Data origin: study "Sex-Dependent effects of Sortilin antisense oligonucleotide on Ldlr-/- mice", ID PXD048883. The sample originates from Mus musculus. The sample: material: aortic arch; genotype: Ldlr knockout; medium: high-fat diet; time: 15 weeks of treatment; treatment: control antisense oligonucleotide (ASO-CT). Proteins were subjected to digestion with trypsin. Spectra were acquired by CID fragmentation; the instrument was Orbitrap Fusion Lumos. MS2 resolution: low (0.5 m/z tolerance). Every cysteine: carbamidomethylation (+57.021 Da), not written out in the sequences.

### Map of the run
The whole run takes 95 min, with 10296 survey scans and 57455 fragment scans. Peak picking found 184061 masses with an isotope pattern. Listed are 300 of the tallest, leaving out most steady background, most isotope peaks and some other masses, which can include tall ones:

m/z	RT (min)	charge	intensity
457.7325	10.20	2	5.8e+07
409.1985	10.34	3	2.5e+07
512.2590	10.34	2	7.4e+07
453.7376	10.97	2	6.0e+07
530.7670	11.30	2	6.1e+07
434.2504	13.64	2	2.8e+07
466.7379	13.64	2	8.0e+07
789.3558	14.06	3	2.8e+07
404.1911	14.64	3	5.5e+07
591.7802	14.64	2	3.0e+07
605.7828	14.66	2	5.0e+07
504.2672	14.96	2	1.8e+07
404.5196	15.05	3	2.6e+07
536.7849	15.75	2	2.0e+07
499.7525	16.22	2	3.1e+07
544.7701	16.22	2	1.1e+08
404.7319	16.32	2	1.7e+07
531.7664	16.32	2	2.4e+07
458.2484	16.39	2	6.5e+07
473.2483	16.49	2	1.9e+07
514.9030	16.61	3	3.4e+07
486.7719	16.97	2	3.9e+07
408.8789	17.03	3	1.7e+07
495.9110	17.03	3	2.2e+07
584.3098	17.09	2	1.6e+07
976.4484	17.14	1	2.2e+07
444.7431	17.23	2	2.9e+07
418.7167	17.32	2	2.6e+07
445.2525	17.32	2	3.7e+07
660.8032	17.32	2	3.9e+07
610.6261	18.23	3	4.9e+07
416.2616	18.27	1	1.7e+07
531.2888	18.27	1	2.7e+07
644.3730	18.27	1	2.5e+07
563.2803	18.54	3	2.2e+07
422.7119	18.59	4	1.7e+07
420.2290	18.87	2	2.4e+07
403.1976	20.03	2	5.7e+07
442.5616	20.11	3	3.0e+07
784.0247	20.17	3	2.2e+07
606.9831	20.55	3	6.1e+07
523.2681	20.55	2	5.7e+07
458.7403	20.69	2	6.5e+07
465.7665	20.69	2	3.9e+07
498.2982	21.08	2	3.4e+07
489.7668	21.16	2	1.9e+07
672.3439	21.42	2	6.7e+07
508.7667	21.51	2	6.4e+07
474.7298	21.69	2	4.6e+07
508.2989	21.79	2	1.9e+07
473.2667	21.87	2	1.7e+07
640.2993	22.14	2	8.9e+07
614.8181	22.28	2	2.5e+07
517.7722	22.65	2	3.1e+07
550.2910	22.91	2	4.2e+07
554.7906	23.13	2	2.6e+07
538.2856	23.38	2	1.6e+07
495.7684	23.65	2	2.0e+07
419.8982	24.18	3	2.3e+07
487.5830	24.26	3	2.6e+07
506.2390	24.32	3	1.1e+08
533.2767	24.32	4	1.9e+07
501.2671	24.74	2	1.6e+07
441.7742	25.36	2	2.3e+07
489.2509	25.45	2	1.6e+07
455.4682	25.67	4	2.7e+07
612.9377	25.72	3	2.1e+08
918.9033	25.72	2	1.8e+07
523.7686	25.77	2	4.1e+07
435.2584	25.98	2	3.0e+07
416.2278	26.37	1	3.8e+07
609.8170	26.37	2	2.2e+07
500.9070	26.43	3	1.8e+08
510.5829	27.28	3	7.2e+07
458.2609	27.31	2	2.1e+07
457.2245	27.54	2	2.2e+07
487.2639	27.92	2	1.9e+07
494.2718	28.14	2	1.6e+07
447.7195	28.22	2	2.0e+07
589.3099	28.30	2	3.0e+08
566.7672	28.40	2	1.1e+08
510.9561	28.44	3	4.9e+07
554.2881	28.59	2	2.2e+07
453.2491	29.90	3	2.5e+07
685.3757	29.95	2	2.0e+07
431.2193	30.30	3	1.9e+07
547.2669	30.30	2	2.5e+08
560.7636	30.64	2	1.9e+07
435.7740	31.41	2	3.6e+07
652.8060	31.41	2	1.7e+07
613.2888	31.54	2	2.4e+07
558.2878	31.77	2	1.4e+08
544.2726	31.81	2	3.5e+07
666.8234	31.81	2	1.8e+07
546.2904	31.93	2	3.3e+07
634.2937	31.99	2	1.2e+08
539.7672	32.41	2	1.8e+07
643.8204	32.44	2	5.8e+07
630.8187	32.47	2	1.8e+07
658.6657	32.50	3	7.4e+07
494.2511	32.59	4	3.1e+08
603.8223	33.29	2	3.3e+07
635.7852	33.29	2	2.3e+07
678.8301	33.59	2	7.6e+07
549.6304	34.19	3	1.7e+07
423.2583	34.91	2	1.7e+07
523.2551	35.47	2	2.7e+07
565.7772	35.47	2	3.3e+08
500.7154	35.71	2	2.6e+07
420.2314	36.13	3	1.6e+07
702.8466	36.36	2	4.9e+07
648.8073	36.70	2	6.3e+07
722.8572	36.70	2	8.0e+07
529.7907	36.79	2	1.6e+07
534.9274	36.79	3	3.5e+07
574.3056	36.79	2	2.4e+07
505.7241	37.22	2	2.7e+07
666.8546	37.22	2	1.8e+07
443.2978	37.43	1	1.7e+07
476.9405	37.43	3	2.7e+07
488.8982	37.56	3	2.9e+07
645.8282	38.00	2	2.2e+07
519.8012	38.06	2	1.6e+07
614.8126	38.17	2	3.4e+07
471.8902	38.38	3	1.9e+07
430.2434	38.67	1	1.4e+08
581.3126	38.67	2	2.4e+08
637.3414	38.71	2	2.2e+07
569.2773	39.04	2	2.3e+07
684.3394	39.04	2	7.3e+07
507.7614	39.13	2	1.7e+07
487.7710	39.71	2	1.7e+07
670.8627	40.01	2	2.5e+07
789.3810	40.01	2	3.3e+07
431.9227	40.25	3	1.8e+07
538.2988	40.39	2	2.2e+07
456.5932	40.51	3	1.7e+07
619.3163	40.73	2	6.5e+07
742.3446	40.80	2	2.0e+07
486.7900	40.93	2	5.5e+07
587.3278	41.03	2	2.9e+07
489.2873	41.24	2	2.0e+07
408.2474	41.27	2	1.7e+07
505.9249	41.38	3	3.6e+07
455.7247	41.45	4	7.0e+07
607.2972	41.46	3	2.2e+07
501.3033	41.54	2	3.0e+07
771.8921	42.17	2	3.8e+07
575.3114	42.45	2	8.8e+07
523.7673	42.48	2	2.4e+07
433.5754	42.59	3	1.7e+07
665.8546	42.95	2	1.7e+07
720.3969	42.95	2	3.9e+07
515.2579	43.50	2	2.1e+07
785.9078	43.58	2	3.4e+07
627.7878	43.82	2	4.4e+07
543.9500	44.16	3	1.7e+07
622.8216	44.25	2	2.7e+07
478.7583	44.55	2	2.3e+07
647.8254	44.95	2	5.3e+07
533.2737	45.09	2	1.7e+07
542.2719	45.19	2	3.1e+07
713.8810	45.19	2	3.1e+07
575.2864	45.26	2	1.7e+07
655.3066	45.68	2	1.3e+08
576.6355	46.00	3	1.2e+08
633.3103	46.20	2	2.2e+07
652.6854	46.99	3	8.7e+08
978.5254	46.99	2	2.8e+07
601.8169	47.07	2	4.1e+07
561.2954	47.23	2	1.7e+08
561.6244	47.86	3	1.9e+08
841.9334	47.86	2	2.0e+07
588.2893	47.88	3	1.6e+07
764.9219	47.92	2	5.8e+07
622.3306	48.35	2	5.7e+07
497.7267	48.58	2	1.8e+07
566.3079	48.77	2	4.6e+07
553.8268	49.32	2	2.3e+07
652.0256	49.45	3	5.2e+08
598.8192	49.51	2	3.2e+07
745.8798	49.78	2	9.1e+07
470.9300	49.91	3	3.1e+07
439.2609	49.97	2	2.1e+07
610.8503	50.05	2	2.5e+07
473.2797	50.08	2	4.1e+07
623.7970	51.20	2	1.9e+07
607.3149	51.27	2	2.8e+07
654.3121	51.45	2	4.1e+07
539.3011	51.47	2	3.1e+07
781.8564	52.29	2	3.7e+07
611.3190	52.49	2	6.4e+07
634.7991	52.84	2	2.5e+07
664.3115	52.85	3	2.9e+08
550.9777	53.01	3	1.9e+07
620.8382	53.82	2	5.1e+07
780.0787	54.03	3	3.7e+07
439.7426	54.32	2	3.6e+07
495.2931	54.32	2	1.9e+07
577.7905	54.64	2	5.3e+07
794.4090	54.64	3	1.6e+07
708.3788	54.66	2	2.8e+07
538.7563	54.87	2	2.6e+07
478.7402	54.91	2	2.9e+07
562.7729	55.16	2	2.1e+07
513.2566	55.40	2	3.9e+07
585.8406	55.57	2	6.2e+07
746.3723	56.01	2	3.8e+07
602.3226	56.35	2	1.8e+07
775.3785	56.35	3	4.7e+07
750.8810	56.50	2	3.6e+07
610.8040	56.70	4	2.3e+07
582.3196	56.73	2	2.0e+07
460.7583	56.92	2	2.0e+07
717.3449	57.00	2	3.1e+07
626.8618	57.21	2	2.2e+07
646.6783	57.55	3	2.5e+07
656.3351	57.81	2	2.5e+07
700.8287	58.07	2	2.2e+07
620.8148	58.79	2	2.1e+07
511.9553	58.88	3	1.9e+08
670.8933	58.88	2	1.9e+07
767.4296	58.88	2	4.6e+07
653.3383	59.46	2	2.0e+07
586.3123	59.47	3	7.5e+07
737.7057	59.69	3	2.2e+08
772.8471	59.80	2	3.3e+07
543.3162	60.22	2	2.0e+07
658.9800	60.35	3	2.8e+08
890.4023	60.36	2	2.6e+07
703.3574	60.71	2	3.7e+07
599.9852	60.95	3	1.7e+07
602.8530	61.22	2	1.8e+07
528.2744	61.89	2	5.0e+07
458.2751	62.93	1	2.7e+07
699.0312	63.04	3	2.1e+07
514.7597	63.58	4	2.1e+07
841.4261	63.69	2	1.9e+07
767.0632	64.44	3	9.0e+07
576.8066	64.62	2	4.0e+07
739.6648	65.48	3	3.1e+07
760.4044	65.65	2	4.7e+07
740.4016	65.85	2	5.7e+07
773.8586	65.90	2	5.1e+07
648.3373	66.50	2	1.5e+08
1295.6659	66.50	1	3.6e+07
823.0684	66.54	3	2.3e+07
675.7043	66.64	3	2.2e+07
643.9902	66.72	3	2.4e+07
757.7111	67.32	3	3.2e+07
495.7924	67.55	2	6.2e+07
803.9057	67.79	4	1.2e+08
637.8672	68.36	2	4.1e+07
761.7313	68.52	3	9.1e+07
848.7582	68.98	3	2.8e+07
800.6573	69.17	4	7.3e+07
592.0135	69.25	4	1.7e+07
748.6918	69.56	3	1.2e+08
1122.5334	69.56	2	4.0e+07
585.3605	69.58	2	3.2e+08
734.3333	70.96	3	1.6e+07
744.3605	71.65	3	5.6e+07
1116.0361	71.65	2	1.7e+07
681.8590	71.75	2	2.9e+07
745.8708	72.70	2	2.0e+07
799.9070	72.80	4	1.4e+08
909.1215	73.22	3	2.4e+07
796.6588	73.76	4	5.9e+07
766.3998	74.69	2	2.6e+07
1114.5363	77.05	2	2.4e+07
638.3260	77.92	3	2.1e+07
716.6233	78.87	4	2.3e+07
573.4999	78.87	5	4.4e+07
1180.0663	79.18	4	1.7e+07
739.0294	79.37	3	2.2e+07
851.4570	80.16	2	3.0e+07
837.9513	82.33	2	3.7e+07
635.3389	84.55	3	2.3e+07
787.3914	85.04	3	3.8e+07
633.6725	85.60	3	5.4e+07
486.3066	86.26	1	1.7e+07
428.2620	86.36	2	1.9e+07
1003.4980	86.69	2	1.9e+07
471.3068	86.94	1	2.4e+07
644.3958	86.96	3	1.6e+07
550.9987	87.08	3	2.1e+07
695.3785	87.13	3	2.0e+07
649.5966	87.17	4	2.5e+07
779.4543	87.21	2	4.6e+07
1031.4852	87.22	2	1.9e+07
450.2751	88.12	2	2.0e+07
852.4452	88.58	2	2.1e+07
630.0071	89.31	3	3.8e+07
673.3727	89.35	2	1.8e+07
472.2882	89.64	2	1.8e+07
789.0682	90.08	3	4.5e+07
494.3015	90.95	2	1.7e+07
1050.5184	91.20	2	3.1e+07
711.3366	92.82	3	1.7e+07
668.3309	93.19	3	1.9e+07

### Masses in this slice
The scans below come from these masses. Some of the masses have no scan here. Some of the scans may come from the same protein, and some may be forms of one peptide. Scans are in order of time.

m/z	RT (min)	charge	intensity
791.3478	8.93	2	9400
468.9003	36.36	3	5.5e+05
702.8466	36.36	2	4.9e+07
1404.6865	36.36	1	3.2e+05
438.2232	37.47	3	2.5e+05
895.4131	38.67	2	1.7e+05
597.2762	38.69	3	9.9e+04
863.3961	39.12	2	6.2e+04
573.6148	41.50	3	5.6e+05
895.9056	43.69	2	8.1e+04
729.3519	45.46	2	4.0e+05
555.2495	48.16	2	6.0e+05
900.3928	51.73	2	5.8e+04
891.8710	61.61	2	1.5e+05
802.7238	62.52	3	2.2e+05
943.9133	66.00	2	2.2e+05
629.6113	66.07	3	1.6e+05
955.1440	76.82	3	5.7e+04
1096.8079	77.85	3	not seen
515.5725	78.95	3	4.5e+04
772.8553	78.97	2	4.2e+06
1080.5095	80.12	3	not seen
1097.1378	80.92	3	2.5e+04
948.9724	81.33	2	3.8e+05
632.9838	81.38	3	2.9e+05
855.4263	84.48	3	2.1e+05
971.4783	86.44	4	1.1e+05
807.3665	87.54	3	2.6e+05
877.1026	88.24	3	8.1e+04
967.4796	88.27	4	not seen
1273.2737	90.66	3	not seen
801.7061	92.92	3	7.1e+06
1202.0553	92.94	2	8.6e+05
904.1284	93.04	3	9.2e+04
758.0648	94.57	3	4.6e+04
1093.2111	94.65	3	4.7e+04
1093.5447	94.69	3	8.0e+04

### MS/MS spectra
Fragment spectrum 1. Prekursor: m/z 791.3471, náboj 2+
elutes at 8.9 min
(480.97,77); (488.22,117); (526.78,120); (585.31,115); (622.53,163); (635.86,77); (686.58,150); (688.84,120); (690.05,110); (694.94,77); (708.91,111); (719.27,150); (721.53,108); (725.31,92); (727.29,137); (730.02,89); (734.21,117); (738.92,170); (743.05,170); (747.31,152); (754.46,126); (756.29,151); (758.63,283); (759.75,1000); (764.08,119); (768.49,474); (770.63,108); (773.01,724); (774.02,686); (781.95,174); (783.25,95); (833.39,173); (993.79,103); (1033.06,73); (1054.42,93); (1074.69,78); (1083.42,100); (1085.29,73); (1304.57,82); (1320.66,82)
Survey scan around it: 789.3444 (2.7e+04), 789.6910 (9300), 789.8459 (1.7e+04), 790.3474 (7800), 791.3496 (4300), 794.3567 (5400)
Possible identities:
* NYTENKPSCPEDK	0.90
Fragment assignments: 480.97 = y8(2+), 488.22 = y4, 1074.69 = y9, 1304.57 = y11, 1320.66 = b11

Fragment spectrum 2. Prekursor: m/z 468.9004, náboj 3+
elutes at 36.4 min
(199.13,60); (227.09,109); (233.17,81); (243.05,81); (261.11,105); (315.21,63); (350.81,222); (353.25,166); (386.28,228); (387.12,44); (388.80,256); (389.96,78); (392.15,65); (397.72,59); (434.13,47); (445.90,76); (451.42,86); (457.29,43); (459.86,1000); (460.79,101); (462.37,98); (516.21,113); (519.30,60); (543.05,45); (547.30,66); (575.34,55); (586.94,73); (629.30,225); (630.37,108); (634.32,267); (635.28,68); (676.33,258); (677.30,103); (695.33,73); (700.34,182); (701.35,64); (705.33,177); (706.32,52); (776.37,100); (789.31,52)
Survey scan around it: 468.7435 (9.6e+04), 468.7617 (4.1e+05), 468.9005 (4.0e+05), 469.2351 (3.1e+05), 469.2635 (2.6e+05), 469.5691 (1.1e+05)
Possible identities:
* AEDSLLAADETAAK	0.90
Fragment assignments: 350.81 = b7(2+), 353.25 = y7(2+), 386.28 = b8(2+), 388.80 = y8(2+), 516.21 = b5, 519.30 = y5, 629.30 = b6, 630.37 = b6 13C, 634.32 = y6, 635.28 = y6 13C, 700.34 = b7, 701.35 = b7 13C, 705.33 = y7, 706.32 = y7 13C, 776.37 = y8

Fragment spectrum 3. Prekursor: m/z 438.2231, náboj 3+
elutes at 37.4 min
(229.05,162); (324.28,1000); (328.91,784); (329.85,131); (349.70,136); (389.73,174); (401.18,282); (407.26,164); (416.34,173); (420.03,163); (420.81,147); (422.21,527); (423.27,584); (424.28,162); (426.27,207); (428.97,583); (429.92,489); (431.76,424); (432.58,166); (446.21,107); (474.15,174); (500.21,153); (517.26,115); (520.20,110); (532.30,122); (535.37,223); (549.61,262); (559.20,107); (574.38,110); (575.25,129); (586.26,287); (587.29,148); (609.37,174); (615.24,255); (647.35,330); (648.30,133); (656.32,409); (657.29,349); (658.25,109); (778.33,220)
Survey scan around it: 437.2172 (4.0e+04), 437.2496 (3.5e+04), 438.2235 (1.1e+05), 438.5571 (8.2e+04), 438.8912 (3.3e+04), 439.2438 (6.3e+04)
Possible identities:
* REDVDYIFQK	0.99
Fragment assignments: 349.70 = y5(2+), 389.73 = b6(2+), 401.18 = b3, 407.26 = y6(2+), 422.21 = y3, 446.21 = b7(2+), 500.21 = b4, 517.26 = y4-H2O, 520.20 = b8(2+), 535.37 = y4, 615.24 = b5, 778.33 = b6

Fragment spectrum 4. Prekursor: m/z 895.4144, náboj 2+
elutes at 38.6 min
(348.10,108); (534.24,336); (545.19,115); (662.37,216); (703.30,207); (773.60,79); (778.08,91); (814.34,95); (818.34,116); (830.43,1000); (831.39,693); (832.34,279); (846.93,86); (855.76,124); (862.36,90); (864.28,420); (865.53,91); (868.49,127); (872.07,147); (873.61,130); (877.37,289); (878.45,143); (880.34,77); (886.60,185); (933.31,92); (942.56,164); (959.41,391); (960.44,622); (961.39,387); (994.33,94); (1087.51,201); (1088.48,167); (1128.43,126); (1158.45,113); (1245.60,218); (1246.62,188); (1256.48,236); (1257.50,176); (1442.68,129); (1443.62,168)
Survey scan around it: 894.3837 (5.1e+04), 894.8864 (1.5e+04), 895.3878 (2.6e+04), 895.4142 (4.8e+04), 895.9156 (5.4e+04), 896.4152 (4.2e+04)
Possible identities:
* AACLESAQEPAGAWSNK	0.99
Fragment assignments: 348.10 = y3, 534.24 = y4, 545.19 = b5, 662.37 = y6, 703.30 = b7, 814.34 = b8-NH3, 830.43 = y8, 886.60 = p-H2O(2+), 959.41 = y9, 960.44 = b9, 961.39 = b9 13C, 1087.51 = y10, 1088.48 = y10 13C, 1128.43 = b11, 1158.45 = y11, 1245.60 = y12, 1246.62 = y12 13C, 1256.48 = b13, 1257.50 = b13 13C, 1442.68 = b14

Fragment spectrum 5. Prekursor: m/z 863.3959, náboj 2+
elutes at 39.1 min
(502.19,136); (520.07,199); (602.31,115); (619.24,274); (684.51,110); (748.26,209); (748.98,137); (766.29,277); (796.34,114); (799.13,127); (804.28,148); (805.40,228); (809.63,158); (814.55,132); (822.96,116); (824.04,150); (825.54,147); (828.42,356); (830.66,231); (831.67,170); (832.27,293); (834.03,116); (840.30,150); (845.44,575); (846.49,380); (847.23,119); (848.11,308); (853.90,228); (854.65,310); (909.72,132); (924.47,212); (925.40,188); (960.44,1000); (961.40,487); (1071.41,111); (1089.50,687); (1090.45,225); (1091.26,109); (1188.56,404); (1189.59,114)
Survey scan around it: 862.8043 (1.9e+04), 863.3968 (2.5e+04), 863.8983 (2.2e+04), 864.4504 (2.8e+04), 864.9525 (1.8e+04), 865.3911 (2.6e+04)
Possible identities:
* SESSFVEPSDASDAVAK	0.60
Fragment assignments: 520.07 = b5-H2O, 619.24 = b6-H2O, 748.26 = b7-H2O, 766.29 = b7, 854.65 = p-H2O(2+), 960.44 = y10, 961.40 = y10 13C, 1071.41 = y11-H2O, 1089.50 = y11, 1090.45 = y11 13C, 1188.56 = y12, 1189.59 = y12 13C

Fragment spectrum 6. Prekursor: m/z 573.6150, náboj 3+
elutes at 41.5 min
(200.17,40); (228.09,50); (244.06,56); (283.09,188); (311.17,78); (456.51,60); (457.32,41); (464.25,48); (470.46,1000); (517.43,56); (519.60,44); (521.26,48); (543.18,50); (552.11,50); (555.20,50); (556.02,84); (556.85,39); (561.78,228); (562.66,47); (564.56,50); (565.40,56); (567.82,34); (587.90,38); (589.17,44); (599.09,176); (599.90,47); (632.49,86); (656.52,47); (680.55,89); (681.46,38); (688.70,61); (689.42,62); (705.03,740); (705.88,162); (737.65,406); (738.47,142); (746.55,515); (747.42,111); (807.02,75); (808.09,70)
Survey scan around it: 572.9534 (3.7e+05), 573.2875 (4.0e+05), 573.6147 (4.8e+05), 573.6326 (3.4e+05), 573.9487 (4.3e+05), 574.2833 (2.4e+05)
Possible identities:
* EDASVICAGSADSLVPK	0.90
Fragment assignments: 244.06 = y2, 456.51 = y4, 632.49 = b13(2+), 737.65 = y15(2+)

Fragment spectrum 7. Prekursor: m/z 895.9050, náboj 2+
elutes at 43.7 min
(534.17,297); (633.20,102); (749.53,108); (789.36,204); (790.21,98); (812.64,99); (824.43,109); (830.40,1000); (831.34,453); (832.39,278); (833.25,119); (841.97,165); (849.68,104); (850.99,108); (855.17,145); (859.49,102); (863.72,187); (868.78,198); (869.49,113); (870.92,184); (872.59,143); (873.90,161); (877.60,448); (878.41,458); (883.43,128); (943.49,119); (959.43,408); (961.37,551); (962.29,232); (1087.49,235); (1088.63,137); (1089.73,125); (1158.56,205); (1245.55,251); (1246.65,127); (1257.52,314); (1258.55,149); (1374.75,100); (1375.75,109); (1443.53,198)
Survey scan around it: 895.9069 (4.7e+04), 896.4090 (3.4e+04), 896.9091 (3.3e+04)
Possible identities: unassigned

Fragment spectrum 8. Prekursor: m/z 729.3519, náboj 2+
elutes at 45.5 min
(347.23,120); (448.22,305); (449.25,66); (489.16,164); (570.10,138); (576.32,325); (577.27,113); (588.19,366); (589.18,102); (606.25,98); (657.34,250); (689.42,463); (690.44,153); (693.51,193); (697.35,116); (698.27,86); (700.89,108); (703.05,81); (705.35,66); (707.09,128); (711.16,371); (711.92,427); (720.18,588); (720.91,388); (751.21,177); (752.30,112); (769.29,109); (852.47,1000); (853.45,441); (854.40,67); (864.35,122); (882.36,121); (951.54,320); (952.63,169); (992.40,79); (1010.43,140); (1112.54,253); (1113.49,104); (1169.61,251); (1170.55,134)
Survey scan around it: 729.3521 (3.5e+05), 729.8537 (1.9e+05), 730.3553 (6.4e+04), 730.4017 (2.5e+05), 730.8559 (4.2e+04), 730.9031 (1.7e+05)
Possible identities: unidentified

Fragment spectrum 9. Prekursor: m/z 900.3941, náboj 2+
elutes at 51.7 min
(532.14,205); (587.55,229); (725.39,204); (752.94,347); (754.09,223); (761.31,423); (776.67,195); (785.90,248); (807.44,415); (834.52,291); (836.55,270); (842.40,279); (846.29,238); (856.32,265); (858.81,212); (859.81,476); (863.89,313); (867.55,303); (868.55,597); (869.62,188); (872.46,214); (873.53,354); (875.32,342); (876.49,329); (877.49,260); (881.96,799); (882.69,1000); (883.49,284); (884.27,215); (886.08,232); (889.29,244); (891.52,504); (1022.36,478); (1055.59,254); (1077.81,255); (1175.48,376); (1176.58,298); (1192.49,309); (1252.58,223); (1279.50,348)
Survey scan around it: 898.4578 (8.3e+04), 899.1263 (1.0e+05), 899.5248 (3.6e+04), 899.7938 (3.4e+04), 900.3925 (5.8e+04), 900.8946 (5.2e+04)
Possible identities:
* GEYGNSGIM[+15.9949]DEVDELR	0.90
Fragment assignments: 532.14 = y4, 807.44 = y14(2+), 875.32 = y7, 891.52 = p-H2O(2+), 1022.36 = y8, 1192.49 = y10, 1279.50 = y11

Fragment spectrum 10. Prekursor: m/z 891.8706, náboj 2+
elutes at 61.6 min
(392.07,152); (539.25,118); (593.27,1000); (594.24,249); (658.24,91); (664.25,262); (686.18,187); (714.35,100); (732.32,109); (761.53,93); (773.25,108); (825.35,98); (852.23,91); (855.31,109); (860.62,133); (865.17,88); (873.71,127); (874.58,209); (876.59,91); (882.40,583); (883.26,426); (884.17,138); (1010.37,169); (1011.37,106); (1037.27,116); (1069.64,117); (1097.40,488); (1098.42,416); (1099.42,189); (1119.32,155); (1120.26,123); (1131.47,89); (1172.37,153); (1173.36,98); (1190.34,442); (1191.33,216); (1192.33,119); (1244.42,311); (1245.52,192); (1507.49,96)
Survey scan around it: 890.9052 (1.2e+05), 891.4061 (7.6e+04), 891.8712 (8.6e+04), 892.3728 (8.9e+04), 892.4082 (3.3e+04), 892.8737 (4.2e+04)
Possible identities: unidentified

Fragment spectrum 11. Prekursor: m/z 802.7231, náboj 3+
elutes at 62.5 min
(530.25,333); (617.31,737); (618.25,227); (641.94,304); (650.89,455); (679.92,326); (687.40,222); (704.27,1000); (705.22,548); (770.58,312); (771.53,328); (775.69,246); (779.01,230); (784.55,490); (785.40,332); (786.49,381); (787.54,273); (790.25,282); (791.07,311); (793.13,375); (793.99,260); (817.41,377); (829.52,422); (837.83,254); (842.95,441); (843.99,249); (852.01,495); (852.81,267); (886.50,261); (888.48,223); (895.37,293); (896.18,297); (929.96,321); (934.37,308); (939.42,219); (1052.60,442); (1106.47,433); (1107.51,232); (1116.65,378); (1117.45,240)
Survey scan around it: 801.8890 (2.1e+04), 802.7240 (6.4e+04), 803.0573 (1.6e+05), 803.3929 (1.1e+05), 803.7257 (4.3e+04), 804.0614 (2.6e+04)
Possible identities: unassigned

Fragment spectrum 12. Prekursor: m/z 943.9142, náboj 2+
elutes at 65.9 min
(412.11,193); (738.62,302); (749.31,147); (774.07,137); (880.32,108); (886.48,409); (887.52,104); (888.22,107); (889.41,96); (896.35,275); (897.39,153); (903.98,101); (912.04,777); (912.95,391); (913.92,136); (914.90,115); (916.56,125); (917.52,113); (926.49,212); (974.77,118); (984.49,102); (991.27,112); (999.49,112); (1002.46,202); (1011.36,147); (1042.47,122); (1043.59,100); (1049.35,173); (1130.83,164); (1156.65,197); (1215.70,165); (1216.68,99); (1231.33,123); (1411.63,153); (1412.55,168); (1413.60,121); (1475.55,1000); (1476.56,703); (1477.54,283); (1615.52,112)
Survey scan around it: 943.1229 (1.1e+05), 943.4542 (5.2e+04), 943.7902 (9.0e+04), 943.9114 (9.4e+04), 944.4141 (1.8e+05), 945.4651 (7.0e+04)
Possible identities:
* PGDAAPM[+15.9949]GYDFWYQPR	0.85
* PGDAAP[+15.9949]MGYDFWYQPR	0.05
These differ only in where the modification sits.
Fragment assignments for the first candidate: 412.11 = b5, 738.62 = y11(2+), 749.31 = y5, 774.07 = y12(2+), 886.48 = y15-H2O(2+), 896.35 = y6, 897.39 = y6 13C, 991.27 = b10, 1011.36 = y7, 1231.33 = y9, 1475.55 = y11, 1476.56 = y11 13C, 1615.52 = b14

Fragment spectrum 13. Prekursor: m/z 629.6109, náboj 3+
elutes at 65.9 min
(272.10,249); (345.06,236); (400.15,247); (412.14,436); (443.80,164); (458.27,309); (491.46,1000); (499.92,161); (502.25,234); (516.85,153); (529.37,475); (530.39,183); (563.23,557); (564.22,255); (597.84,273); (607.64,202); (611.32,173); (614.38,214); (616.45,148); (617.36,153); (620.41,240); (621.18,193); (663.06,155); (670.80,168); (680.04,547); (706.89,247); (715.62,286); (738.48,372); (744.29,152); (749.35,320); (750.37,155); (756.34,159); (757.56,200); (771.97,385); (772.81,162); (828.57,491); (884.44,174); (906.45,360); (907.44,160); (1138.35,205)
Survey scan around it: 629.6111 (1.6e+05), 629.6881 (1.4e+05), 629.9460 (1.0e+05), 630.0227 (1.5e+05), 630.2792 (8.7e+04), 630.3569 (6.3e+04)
The same neutral mass as scan 12, at another charge and at about the same time. Shared peaks include scan 12's b5, y5 and y11(2+).
Possible identities:
* PGDAAPM[+15.9949]GYDFWYQPR	0.80
* PGDAAP[+15.9949]MGYDFWYQPR	0.10
These differ only in where the modification sits.
Fragment assignments for the first candidate: 272.10 = y2, 400.15 = y3, 412.14 = b5, 563.23 = y4, 564.22 = y4 13C, 616.45 = y9(2+), 663.06 = b12(2+), 738.48 = y11(2+), 744.29 = b13(2+), 749.35 = y5, 750.37 = y5 13C, 1138.35 = b11

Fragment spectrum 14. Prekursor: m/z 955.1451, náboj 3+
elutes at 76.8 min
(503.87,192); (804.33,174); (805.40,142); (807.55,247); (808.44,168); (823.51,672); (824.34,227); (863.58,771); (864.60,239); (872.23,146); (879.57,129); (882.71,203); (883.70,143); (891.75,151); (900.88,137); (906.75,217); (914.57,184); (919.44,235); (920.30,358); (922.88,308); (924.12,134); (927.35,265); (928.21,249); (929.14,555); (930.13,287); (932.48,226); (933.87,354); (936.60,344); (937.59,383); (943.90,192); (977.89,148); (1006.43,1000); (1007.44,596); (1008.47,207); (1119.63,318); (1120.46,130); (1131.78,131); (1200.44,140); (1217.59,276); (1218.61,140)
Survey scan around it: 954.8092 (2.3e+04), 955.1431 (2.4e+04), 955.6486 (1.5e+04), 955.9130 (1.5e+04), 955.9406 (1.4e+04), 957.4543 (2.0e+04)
Possible identities:
* APGSPVSSLSADQASSSTLLPLNSGEFSR with an M+1 precursor	0.60
Fragment assignments: 503.87 = y9(2+), 863.58 = b19-H2O(2+), 920.30 = b20-H2O(2+), 929.14 = b20(2+), 977.89 = b21(2+), 1006.43 = y9, 1007.44 = y9 13C, 1119.63 = y10, 1120.46 = y10 13C

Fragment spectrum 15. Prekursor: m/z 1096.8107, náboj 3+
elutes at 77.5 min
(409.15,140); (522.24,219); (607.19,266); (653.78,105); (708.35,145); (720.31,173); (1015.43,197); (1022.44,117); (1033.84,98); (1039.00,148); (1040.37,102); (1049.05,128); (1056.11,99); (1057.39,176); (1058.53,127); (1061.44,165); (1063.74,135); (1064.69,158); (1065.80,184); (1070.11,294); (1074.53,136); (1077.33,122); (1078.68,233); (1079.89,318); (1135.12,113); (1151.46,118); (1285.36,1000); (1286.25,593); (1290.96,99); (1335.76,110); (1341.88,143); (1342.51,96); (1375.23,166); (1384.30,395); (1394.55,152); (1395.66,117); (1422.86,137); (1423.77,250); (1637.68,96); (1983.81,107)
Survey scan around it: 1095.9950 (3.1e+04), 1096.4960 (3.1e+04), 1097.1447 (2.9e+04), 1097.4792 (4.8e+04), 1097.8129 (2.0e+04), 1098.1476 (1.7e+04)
Possible identities:
* AVINGQFYEENEDQDDDPNEEESVLSFR	0.90
Fragment assignments: 409.15 = y3, 522.24 = y4, 653.78 = y11(2+), 708.35 = y6, 1022.44 = b9, 1040.37 = b18(2+), 1077.33 = y9-H2O, 1151.46 = b10, 1290.96 = b22(2+), 1375.23 = b24-H2O(2+), 1384.30 = b24(2+), 1394.55 = b12, 1395.66 = b12 13C, 1637.68 = b14

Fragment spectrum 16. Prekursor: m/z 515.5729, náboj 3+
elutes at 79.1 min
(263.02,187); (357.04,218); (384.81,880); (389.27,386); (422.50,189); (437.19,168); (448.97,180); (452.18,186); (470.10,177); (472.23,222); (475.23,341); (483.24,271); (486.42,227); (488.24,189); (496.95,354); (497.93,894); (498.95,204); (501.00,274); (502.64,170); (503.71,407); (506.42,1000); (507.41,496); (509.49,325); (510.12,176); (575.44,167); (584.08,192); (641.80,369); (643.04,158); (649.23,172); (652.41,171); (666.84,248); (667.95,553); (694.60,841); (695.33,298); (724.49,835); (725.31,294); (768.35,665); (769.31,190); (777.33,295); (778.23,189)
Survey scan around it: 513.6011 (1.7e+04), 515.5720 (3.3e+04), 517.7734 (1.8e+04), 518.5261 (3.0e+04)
Possible identities:
* DFDSLAQPSFFDR	0.90
Fragment assignments: 263.02 = b2, 384.81 = y6(2+), 389.27 = b7(2+), 437.19 = y3, 448.97 = y7(2+), 472.23 = b9-H2O(2+), 584.08 = y4 or y10(2+), 641.80 = y11(2+), 649.23 = b6, 768.35 = y6, 769.31 = y6 13C, 777.33 = b7, 778.23 = b7 13C

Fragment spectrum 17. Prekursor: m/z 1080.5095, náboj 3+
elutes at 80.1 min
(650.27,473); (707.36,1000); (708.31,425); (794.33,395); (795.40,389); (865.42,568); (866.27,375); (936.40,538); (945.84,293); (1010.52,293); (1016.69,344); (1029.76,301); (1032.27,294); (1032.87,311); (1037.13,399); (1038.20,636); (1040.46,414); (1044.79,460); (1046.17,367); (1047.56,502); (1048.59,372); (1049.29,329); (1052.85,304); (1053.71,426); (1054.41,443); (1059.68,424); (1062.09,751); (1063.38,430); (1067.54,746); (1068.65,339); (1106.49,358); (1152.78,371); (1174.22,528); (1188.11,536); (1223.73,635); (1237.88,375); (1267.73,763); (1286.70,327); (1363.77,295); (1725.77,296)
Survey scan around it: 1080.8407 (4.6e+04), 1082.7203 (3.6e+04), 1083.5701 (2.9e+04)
Possible identities:
* FCQEFQHYPAMGGVAPQ[+0.9840]ALAVAASGPGSSFR	0.30
* FCQ[+0.9840]EFQHYPAMGGVAPQALAVAASGPGSSFR	0.25
* FCQEFQ[+0.9840]HYPAMGGVAPQALAVAASGPGSSFR	0.25
These differ only in where the modification sits.
Fragment assignments for the first candidate: 650.27 = y6, 707.36 = y7, 708.31 = y7 13C, 794.33 = y8, 865.42 = y9, 866.27 = y9 13C, 936.40 = y10, 1067.54 = b19(2+), 1106.49 = y12, 1152.78 = b21(2+), 1188.11 = b22(2+), 1223.73 = b23(2+), 1363.77 = b27-H2O(2+)

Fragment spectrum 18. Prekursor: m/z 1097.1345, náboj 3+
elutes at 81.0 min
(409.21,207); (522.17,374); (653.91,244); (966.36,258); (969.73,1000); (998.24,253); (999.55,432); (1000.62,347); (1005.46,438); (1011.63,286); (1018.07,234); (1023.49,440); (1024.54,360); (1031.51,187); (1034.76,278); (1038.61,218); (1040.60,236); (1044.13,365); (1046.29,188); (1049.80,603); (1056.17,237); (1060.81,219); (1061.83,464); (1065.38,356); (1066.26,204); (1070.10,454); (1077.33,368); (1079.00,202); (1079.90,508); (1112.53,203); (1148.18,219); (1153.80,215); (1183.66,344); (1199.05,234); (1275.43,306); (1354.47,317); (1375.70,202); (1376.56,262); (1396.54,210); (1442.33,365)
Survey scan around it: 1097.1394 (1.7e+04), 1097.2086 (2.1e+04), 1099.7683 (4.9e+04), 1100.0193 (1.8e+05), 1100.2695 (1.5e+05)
Possible identities:
* AVIN[+0.9840]GQFYEENEDQDDDPNEEESVLSFR	0.25
* AVINGQFYEENEDQ[+0.9840]DDDPNEEESVLSFR	0.10
* AVINGQFYEEN[+0.9840]EDQDDDPNEEESVLSFR	0.10
* AVINGQFYEENEDQDDDPN[+0.9840]EEESVLSFR	0.10
These differ only in where the modification sits.
Fragment assignments for the first candidate: 409.21 = y3, 522.17 = y4, 653.91 = y11(2+), 966.36 = y8, 1005.46 = b9-H2O, 1023.49 = b9, 1024.54 = b9 13C, 1060.81 = y18-NH3(2+) or y18-H2O(2+), 1153.80 = b20-H2O(2+) or b20-NH3(2+), 1375.70 = b24-H2O(2+)

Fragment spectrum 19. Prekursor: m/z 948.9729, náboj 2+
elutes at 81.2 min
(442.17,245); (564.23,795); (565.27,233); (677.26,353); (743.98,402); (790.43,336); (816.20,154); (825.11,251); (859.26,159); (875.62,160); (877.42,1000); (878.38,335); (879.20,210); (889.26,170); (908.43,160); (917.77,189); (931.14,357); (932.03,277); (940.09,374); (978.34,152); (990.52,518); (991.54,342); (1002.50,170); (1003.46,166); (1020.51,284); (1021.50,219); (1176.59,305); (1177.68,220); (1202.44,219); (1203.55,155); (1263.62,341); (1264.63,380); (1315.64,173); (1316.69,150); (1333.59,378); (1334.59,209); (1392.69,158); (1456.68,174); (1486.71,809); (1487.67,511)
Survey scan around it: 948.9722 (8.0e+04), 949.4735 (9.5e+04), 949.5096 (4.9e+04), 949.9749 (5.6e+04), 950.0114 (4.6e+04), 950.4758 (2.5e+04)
Possible identities:
* FTQEQSWLSLISDSQK	0.99
Fragment assignments: 564.23 = y5, 565.27 = y5 13C, 677.26 = y6, 790.43 = y7, 825.11 = y14(2+), 875.62 = y15(2+), 877.42 = y8, 878.38 = y8 13C, 889.26 = b7-H2O, 940.09 = p-H2O(2+), 990.52 = y9, 991.54 = y9 13C, 1002.50 = b8-H2O, 1020.51 = b8, 1021.50 = b8 13C, 1176.59 = y10, 1177.68 = y10 13C, 1263.62 = y11, 1315.64 = b11-H2O, 1316.69 = b11-H2O 13C, 1333.59 = b11, 1334.59 = b11 13C, 1392.69 = a12

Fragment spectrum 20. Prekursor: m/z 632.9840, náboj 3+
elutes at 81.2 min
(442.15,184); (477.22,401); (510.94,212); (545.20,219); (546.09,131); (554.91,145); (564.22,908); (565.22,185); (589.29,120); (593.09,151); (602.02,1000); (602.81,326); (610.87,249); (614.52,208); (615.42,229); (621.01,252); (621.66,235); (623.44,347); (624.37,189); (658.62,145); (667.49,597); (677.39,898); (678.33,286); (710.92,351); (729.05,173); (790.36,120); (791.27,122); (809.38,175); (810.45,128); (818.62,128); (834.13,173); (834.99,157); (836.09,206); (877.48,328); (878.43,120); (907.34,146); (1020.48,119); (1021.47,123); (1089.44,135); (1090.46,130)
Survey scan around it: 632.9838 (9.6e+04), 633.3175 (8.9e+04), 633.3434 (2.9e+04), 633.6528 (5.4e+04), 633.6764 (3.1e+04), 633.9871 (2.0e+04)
The same neutral mass as scan 19, in a different charge state and at about the same time. The peaks in common include scan 19's b8, y5, y6, y7 and y8.
Possible identities:
* FTQEQSWLSLISDSQK	0.90
Fragment assignments: 477.22 = y4, 510.94 = b8(2+), 564.22 = y5, 565.22 = y5 13C, 589.29 = y10(2+), 602.02 = b10-H2O(2+), 610.87 = b10(2+), 667.49 = b11(2+), 677.39 = y6, 678.33 = y6 13C, 710.92 = b12(2+), 790.36 = y7, 877.48 = y8, 878.43 = y8 13C, 907.34 = b7, 1020.48 = b8

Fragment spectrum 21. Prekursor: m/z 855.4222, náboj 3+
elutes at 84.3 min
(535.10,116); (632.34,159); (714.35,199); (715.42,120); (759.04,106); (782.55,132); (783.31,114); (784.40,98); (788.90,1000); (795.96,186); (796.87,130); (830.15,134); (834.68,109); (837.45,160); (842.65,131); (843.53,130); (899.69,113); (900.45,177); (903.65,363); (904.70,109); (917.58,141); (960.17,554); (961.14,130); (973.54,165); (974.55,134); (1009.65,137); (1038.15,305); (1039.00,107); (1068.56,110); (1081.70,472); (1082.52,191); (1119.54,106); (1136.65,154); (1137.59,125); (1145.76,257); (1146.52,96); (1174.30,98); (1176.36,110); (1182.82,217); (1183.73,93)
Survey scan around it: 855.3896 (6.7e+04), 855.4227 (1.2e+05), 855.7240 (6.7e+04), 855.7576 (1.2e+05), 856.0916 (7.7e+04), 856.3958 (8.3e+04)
Possible identities:
* CLQ[+0.9840]SGVLFQDEAFPPVSHSLGFK	0.75
* CLQSGVLFQDEAFPPVSHSLGFK with an M+1 precursor	0.05
A deamidated peptide is hard to tell from a heavier isotope of the unmodified one.
Fragment assignments for the first candidate: 830.15 = y15(2+), 903.65 = y16(2+), 960.17 = y17(2+), 1009.65 = y18(2+), 1038.15 = y19(2+), 1068.56 = y10, 1081.70 = y20(2+)

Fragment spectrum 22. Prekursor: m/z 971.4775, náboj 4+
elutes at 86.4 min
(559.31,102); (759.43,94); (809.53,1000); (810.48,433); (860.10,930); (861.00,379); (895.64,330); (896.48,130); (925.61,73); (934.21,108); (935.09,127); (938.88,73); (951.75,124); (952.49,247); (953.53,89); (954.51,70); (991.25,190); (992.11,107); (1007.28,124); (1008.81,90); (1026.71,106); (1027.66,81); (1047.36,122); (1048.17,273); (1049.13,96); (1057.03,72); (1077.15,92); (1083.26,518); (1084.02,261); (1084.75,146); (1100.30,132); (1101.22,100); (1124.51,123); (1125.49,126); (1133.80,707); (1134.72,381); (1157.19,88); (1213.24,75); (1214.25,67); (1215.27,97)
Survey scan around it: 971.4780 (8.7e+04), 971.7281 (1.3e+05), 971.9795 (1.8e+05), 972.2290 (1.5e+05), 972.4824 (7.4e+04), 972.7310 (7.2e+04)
Possible identities:
* SEAWADNRLPLTEAELALIATPPEDSDM[+15.9949]ASLQQQR	0.60
Fragment assignments: 559.31 = y4, 759.43 = y6, 809.53 = y14(2+), 860.10 = y15(2+), 895.64 = y16(2+), 925.61 = b17-H2O(2+), 951.75 = y17(2+), 991.25 = b18(2+), 1008.81 = y18(2+), 1083.26 = b20(2+), 1133.80 = b21(2+)

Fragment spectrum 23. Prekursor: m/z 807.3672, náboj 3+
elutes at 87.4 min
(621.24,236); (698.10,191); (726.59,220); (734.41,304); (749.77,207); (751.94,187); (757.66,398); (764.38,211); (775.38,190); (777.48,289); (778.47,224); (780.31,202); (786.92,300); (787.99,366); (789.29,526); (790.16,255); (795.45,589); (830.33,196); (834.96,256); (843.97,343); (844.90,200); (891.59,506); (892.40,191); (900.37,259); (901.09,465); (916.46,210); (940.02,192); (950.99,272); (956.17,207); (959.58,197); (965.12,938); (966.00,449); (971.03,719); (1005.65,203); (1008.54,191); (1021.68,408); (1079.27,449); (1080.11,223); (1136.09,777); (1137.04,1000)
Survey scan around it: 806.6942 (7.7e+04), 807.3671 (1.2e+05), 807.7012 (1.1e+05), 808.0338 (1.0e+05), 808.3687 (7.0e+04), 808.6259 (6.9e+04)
Possible identities:
* EENLSMHQM[+15.9949]LDQTLLELN[+0.9840]NM	0.45
* EENLSMHQM[+15.9949]LDQTLLELNN[+0.9840]M	0.15
* EENLSM[+15.9949]HQMLDQTLLELN[+0.9840]NM	0.15
These differ only in where the modification sits.
Fragment assignments for the first candidate: 621.24 = y5, 734.41 = y6, 830.33 = y7-NH3, 834.96 = b14-H2O(2+), 843.97 = b14(2+), 900.37 = b15(2+), 956.17 = b16-H2O(2+), 965.12 = b16(2+), 1021.68 = b17(2+), 1079.27 = b18(2+), 1136.09 = b19(2+)

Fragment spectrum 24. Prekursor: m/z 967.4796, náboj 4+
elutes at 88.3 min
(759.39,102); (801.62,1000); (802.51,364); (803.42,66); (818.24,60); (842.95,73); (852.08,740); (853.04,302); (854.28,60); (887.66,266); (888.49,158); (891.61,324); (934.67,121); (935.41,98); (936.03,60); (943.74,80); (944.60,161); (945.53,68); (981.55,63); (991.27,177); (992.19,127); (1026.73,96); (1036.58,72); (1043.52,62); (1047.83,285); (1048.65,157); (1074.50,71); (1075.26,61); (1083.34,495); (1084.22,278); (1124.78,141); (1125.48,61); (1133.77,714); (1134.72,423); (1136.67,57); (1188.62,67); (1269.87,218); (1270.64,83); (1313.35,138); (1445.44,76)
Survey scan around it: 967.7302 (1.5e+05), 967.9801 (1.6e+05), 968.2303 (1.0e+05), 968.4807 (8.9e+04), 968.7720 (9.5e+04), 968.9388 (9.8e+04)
Possible identities:
* SEAWADNRLPLTEAELALIATPPEDSDMASLQQQR	0.60
Fragment assignments: 759.39 = y6, 801.62 = y14(2+), 852.08 = y15(2+), 887.66 = y16(2+), 934.67 = b17(2+), 935.41 = y17-NH3(2+) or y17-H2O(2+), 991.27 = b18(2+), 1043.52 = b9, 1047.83 = b19(2+), 1083.34 = b20(2+), 1124.78 = b21-H2O(2+), 1133.77 = b21(2+)

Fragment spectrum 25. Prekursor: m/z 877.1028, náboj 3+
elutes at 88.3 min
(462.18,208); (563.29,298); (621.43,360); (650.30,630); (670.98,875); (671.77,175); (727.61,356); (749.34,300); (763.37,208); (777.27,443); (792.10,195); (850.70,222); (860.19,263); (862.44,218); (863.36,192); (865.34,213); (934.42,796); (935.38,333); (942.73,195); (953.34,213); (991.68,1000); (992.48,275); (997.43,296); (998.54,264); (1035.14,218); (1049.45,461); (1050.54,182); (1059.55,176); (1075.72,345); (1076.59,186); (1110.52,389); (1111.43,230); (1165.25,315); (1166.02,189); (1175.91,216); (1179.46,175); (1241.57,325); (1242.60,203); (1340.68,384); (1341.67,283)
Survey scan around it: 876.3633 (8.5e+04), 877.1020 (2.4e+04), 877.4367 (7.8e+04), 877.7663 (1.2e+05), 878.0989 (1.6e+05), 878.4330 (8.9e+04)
Possible identities:
* GTGLFPSNFVTTDLSTEVETATVDK	0.60
Fragment assignments: 462.18 = y4, 763.37 = y7, 862.44 = y8, 934.42 = b18(2+), 991.68 = y9, 1049.45 = b20(2+), 1075.72 = b21-H2O(2+), 1179.46 = y11

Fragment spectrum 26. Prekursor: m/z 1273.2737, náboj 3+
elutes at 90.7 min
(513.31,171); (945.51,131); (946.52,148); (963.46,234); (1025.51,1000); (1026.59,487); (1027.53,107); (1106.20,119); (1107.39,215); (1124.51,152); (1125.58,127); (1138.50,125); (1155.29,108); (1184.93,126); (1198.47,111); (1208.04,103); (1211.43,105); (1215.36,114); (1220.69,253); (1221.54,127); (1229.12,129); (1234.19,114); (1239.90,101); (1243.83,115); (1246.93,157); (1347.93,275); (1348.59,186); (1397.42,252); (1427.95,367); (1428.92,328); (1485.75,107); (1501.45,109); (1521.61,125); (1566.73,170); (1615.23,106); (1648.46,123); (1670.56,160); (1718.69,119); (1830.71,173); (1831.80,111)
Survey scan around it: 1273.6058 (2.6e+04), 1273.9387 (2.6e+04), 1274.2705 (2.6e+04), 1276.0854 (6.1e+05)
Possible identities:
* EQTYNTLLCPQDTELQDNWSLELPPNVVEGSAR with an M+1 precursor	0.40
* EQTYNTLLCPQDTELQDN[+0.9840]WSLELPPNVVEGSAR	0.05
Fragment assignments for the first candidate: 513.31 = y10(2+), 945.51 = b8-H2O, 946.52 = b8-NH3, 963.46 = b8, 1025.51 = y10, 1026.59 = y10 13C, 1138.50 = y11, 1347.93 = y24(2+), 1348.59 = b11, 1427.95 = y25(2+), 1648.46 = y29(2+)

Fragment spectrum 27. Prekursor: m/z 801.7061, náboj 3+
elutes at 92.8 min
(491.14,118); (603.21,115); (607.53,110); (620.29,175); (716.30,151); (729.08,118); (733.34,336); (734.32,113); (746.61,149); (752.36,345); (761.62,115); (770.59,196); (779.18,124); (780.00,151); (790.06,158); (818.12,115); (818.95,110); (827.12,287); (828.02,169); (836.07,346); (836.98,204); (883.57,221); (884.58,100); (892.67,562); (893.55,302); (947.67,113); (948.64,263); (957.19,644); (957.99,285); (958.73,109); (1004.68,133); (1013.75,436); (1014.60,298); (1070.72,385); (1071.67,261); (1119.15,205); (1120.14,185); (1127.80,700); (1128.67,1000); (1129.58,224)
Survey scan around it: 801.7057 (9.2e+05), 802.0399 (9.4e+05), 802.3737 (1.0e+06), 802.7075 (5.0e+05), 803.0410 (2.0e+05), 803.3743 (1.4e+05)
Possible identities:
* EENLSMHQMLDQTLLELNNM	0.90
Fragment assignments: 491.14 = y4, 603.21 = y5-NH3, 607.53 = b10(2+), 620.29 = y5, 716.30 = y6-NH3, 729.08 = b12(2+), 733.34 = y6, 734.32 = y6 13C, 827.12 = b14-H2O(2+), 836.07 = b14(2+), 883.57 = b15-H2O(2+), 892.67 = b15(2+), 947.67 = y8, 957.19 = b16(2+), 1004.68 = b17-H2O(2+), 1013.75 = b17(2+), 1070.72 = b18(2+), 1127.80 = b19(2+)

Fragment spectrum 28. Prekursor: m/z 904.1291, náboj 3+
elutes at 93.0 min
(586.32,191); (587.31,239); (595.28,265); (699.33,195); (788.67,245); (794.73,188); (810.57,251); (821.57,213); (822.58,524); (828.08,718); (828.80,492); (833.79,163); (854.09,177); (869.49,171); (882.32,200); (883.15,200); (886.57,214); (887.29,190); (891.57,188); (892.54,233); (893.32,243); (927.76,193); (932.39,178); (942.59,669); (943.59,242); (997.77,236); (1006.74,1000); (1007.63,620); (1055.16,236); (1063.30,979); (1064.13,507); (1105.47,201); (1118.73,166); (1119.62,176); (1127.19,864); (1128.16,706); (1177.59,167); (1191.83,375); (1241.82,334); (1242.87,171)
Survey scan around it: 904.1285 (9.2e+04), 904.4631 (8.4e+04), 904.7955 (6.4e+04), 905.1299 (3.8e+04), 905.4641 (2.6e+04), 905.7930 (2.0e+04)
Possible identities:
* DITQQLQSMCVALGASIQ[+0.9840]GLPSHVR	0.70
Fragment assignments: 586.32 = b5, 595.28 = y5, 699.33 = b6, 794.73 = y22(3+), 828.08 = y23(3+), 833.79 = y16(2+), 942.59 = y18(2+), 1006.74 = y19(2+), 1063.30 = y20(2+), 1127.19 = y21(2+), 1241.82 = y23(2+)

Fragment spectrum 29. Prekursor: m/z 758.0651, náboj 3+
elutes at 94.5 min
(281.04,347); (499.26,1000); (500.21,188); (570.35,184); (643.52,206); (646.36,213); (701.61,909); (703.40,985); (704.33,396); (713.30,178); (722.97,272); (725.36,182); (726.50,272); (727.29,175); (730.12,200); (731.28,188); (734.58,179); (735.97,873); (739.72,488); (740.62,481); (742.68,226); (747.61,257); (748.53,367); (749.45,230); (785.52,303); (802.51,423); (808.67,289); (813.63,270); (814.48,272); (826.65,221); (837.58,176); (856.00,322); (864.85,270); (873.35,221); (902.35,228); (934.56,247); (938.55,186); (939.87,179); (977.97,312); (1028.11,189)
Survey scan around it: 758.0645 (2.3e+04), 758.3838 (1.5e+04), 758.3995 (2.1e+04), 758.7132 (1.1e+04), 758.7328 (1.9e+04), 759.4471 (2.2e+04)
Possible identities:
* GAM[+15.9949]LVQDVAGDVLNAVGFPLNR	0.90
Fragment assignments: 499.26 = y4, 500.21 = y4 13C, 643.52 = b13(2+), 646.36 = y5, 703.40 = y6, 704.33 = y6 13C, 735.97 = b15(2+), 785.52 = b16(2+), 802.51 = y7, 873.35 = y8

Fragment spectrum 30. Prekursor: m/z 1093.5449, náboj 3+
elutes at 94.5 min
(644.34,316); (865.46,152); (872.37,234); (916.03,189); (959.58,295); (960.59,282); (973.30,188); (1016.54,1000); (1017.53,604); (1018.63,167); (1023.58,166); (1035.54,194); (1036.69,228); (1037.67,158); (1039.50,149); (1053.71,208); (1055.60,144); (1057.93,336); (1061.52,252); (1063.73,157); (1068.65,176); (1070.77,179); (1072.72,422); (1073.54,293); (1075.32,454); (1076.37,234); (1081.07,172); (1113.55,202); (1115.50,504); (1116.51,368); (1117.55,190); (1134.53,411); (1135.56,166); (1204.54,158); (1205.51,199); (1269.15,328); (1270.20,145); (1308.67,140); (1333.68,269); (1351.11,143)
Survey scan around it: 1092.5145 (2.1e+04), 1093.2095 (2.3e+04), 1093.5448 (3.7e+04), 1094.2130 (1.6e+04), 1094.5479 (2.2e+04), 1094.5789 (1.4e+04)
Possible identities:
* EALDNTVEYVAQNTPAM[+15.9949]WLVGPFAPGITEK with an M+1 precursor	0.80
* EALDNTVEYVAQNTP[+15.9949]AMWLVGPFAPGITEK with an M+1 precursor	0.05
These differ only in where the modification sits.
Fragment assignments for the first candidate: 644.34 = y6 or b6, 865.46 = y16(2+), 872.37 = b8, 916.03 = y17(2+), 959.58 = y9, 973.30 = y18(2+), 1016.54 = y10, 1017.53 = y10 13C, 1035.54 = b9, 1063.73 = y20-H2O(2+), 1072.72 = y20(2+), 1115.50 = y11, 1116.51 = y11 13C, 1134.53 = b10, 1135.56 = b10 13C, 1205.51 = b11, 1308.67 = b24-H2O(2+) or y24-H2O(2+), 1333.68 = b12

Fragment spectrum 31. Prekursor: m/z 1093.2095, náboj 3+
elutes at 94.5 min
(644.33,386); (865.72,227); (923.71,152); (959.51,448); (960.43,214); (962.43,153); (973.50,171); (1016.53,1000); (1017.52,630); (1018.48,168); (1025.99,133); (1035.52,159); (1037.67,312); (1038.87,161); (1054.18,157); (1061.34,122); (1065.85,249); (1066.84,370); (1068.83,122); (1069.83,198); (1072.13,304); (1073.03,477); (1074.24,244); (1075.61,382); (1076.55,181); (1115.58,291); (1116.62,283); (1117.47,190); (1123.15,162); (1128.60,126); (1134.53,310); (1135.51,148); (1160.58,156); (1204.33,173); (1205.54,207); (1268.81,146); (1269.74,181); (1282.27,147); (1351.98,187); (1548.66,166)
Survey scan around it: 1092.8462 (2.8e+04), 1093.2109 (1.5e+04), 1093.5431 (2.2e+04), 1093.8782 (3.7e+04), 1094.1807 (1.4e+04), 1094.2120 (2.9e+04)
Possible identities:
* EALDNTVEYVAQNTPAM[+15.9949]WLVGPFAPGITEK	0.90
Fragment assignments: 644.33 = y6, 865.72 = y16(2+), 959.51 = y9, 960.43 = y9 13C, 1016.53 = y10, 1017.52 = y10 13C, 1035.52 = b9, 1073.03 = y20(2+) or b19-H2O(2+), 1115.58 = y11, 1134.53 = b10, 1135.51 = b10 13C, 1205.54 = b11, 1282.27 = b23(2+), 1548.66 = b14

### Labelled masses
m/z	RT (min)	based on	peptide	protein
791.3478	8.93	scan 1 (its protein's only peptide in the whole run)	NYTENKPSCPEDK	Fhip2a (rests on one peptide)
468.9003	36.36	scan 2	AEDSLLAADETAAK	Tpm1
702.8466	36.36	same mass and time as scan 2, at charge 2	AEDSLLAADETAAK	Tpm1
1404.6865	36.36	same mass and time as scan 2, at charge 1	AEDSLLAADETAAK	Tpm1
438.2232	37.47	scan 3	REDVDYIFQK	Mmp12
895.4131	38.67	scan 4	AACLESAQEPAGAWSNK	Hdlbp
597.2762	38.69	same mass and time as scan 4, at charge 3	AACLESAQEPAGAWSNK	Hdlbp
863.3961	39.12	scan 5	SESSFVEPSDASDAVAK (uncertain)	Dst, if the peptide is right
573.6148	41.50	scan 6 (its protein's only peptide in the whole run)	EDASVICAGSADSLVPK	Cdcp3 (rests on one peptide)
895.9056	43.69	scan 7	no label	-
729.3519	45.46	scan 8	no label	-
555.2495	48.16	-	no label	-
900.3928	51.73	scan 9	GEYGNSGIM[+15.9949]DEVDELR	Filip1l
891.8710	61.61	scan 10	no label	-
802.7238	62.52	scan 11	no label	-
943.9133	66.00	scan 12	PGDAAPM[+15.9949]GYDFWYQPR (site uncertain)	Selenbp1
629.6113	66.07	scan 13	PGDAAPM[+15.9949]GYDFWYQPR (site uncertain)	Selenbp1
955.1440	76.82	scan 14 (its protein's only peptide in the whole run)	APGSPVSSLSADQASSSTLLPLNSGEFSR with an M+1 precursor (uncertain)	Aspscr1, if the peptide is right (rests on one peptide)
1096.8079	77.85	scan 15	AVINGQFYEENEDQDDDPNEEESVLSFR	Filip1l
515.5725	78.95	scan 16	DFDSLAQPSFFDR	Col6a2
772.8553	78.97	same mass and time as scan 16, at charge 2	DFDSLAQPSFFDR	Col6a2
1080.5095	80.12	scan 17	FCQEFQHYPAMGGVAPQ[+0.9840]ALAVAASGPGSSFR (only a guess)	Pzp, if the peptide is right
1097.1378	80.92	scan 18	AVIN[+0.9840]GQFYEENEDQDDDPNEEESVLSFR (only a guess)	Filip1l, if the peptide is right
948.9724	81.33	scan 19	FTQEQSWLSLISDSQK	Entpd1
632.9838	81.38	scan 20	FTQEQSWLSLISDSQK	Entpd1
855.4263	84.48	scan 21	CLQ[+0.9840]SGVLFQDEAFPPVSHSLGFK (uncertain)	Capn1, if the peptide is right
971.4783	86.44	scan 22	SEAWADNRLPLTEAELALIATPPEDSDM[+15.9949]ASLQQQR (uncertain)	Plin3, if the peptide is right
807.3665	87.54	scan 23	EENLSMHQM[+15.9949]LDQTLLELN[+0.9840]NM (only a guess)	Tpm1, if the peptide is right
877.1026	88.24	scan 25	GTGLFPSNFVTTDLSTEVETATVDK (uncertain)	Stam2, if the peptide is right
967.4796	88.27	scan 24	SEAWADNRLPLTEAELALIATPPEDSDMASLQQQR (uncertain)	Plin3, if the peptide is right
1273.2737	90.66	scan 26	EQTYNTLLCPQDTELQDNWSLELPPNVVEGSAR with an M+1 precursor (only a guess)	Pzp, if the peptide is right
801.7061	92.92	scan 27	EENLSMHQMLDQTLLELNNM	Tpm1
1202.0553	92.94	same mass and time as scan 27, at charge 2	EENLSMHQMLDQTLLELNNM	Tpm1
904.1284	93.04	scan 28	DITQQLQSMCVALGASIQ[+0.9840]GLPSHVR (uncertain)	Plin3, if the peptide is right
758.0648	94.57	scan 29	GAM[+15.9949]LVQDVAGDVLNAVGFPLNR	Uncharacterized protein (Q9D927)
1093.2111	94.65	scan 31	EALDNTVEYVAQNTPAM[+15.9949]WLVGPFAPGITEK	Plin3
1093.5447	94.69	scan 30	EALDNTVEYVAQNTPAM[+15.9949]WLVGPFAPGITEK with an M+1 precursor (site uncertain)	Plin3

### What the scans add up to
- Scans 2 and 27: 2 peptides of Tropomyosin 1, alpha (Tpm1, F8WID5). These scans cover residues 67-80 and 307-326 of its 326 residues. Scan 23 may belong here too.
- Scans 9 and 15: 2 peptides of Filamin A-interacting protein 1-like (Filip1l, Q6P6L0). These scans cover residues 359-374 and 819-846 of its 1131 residues. Scan 18 may belong here too.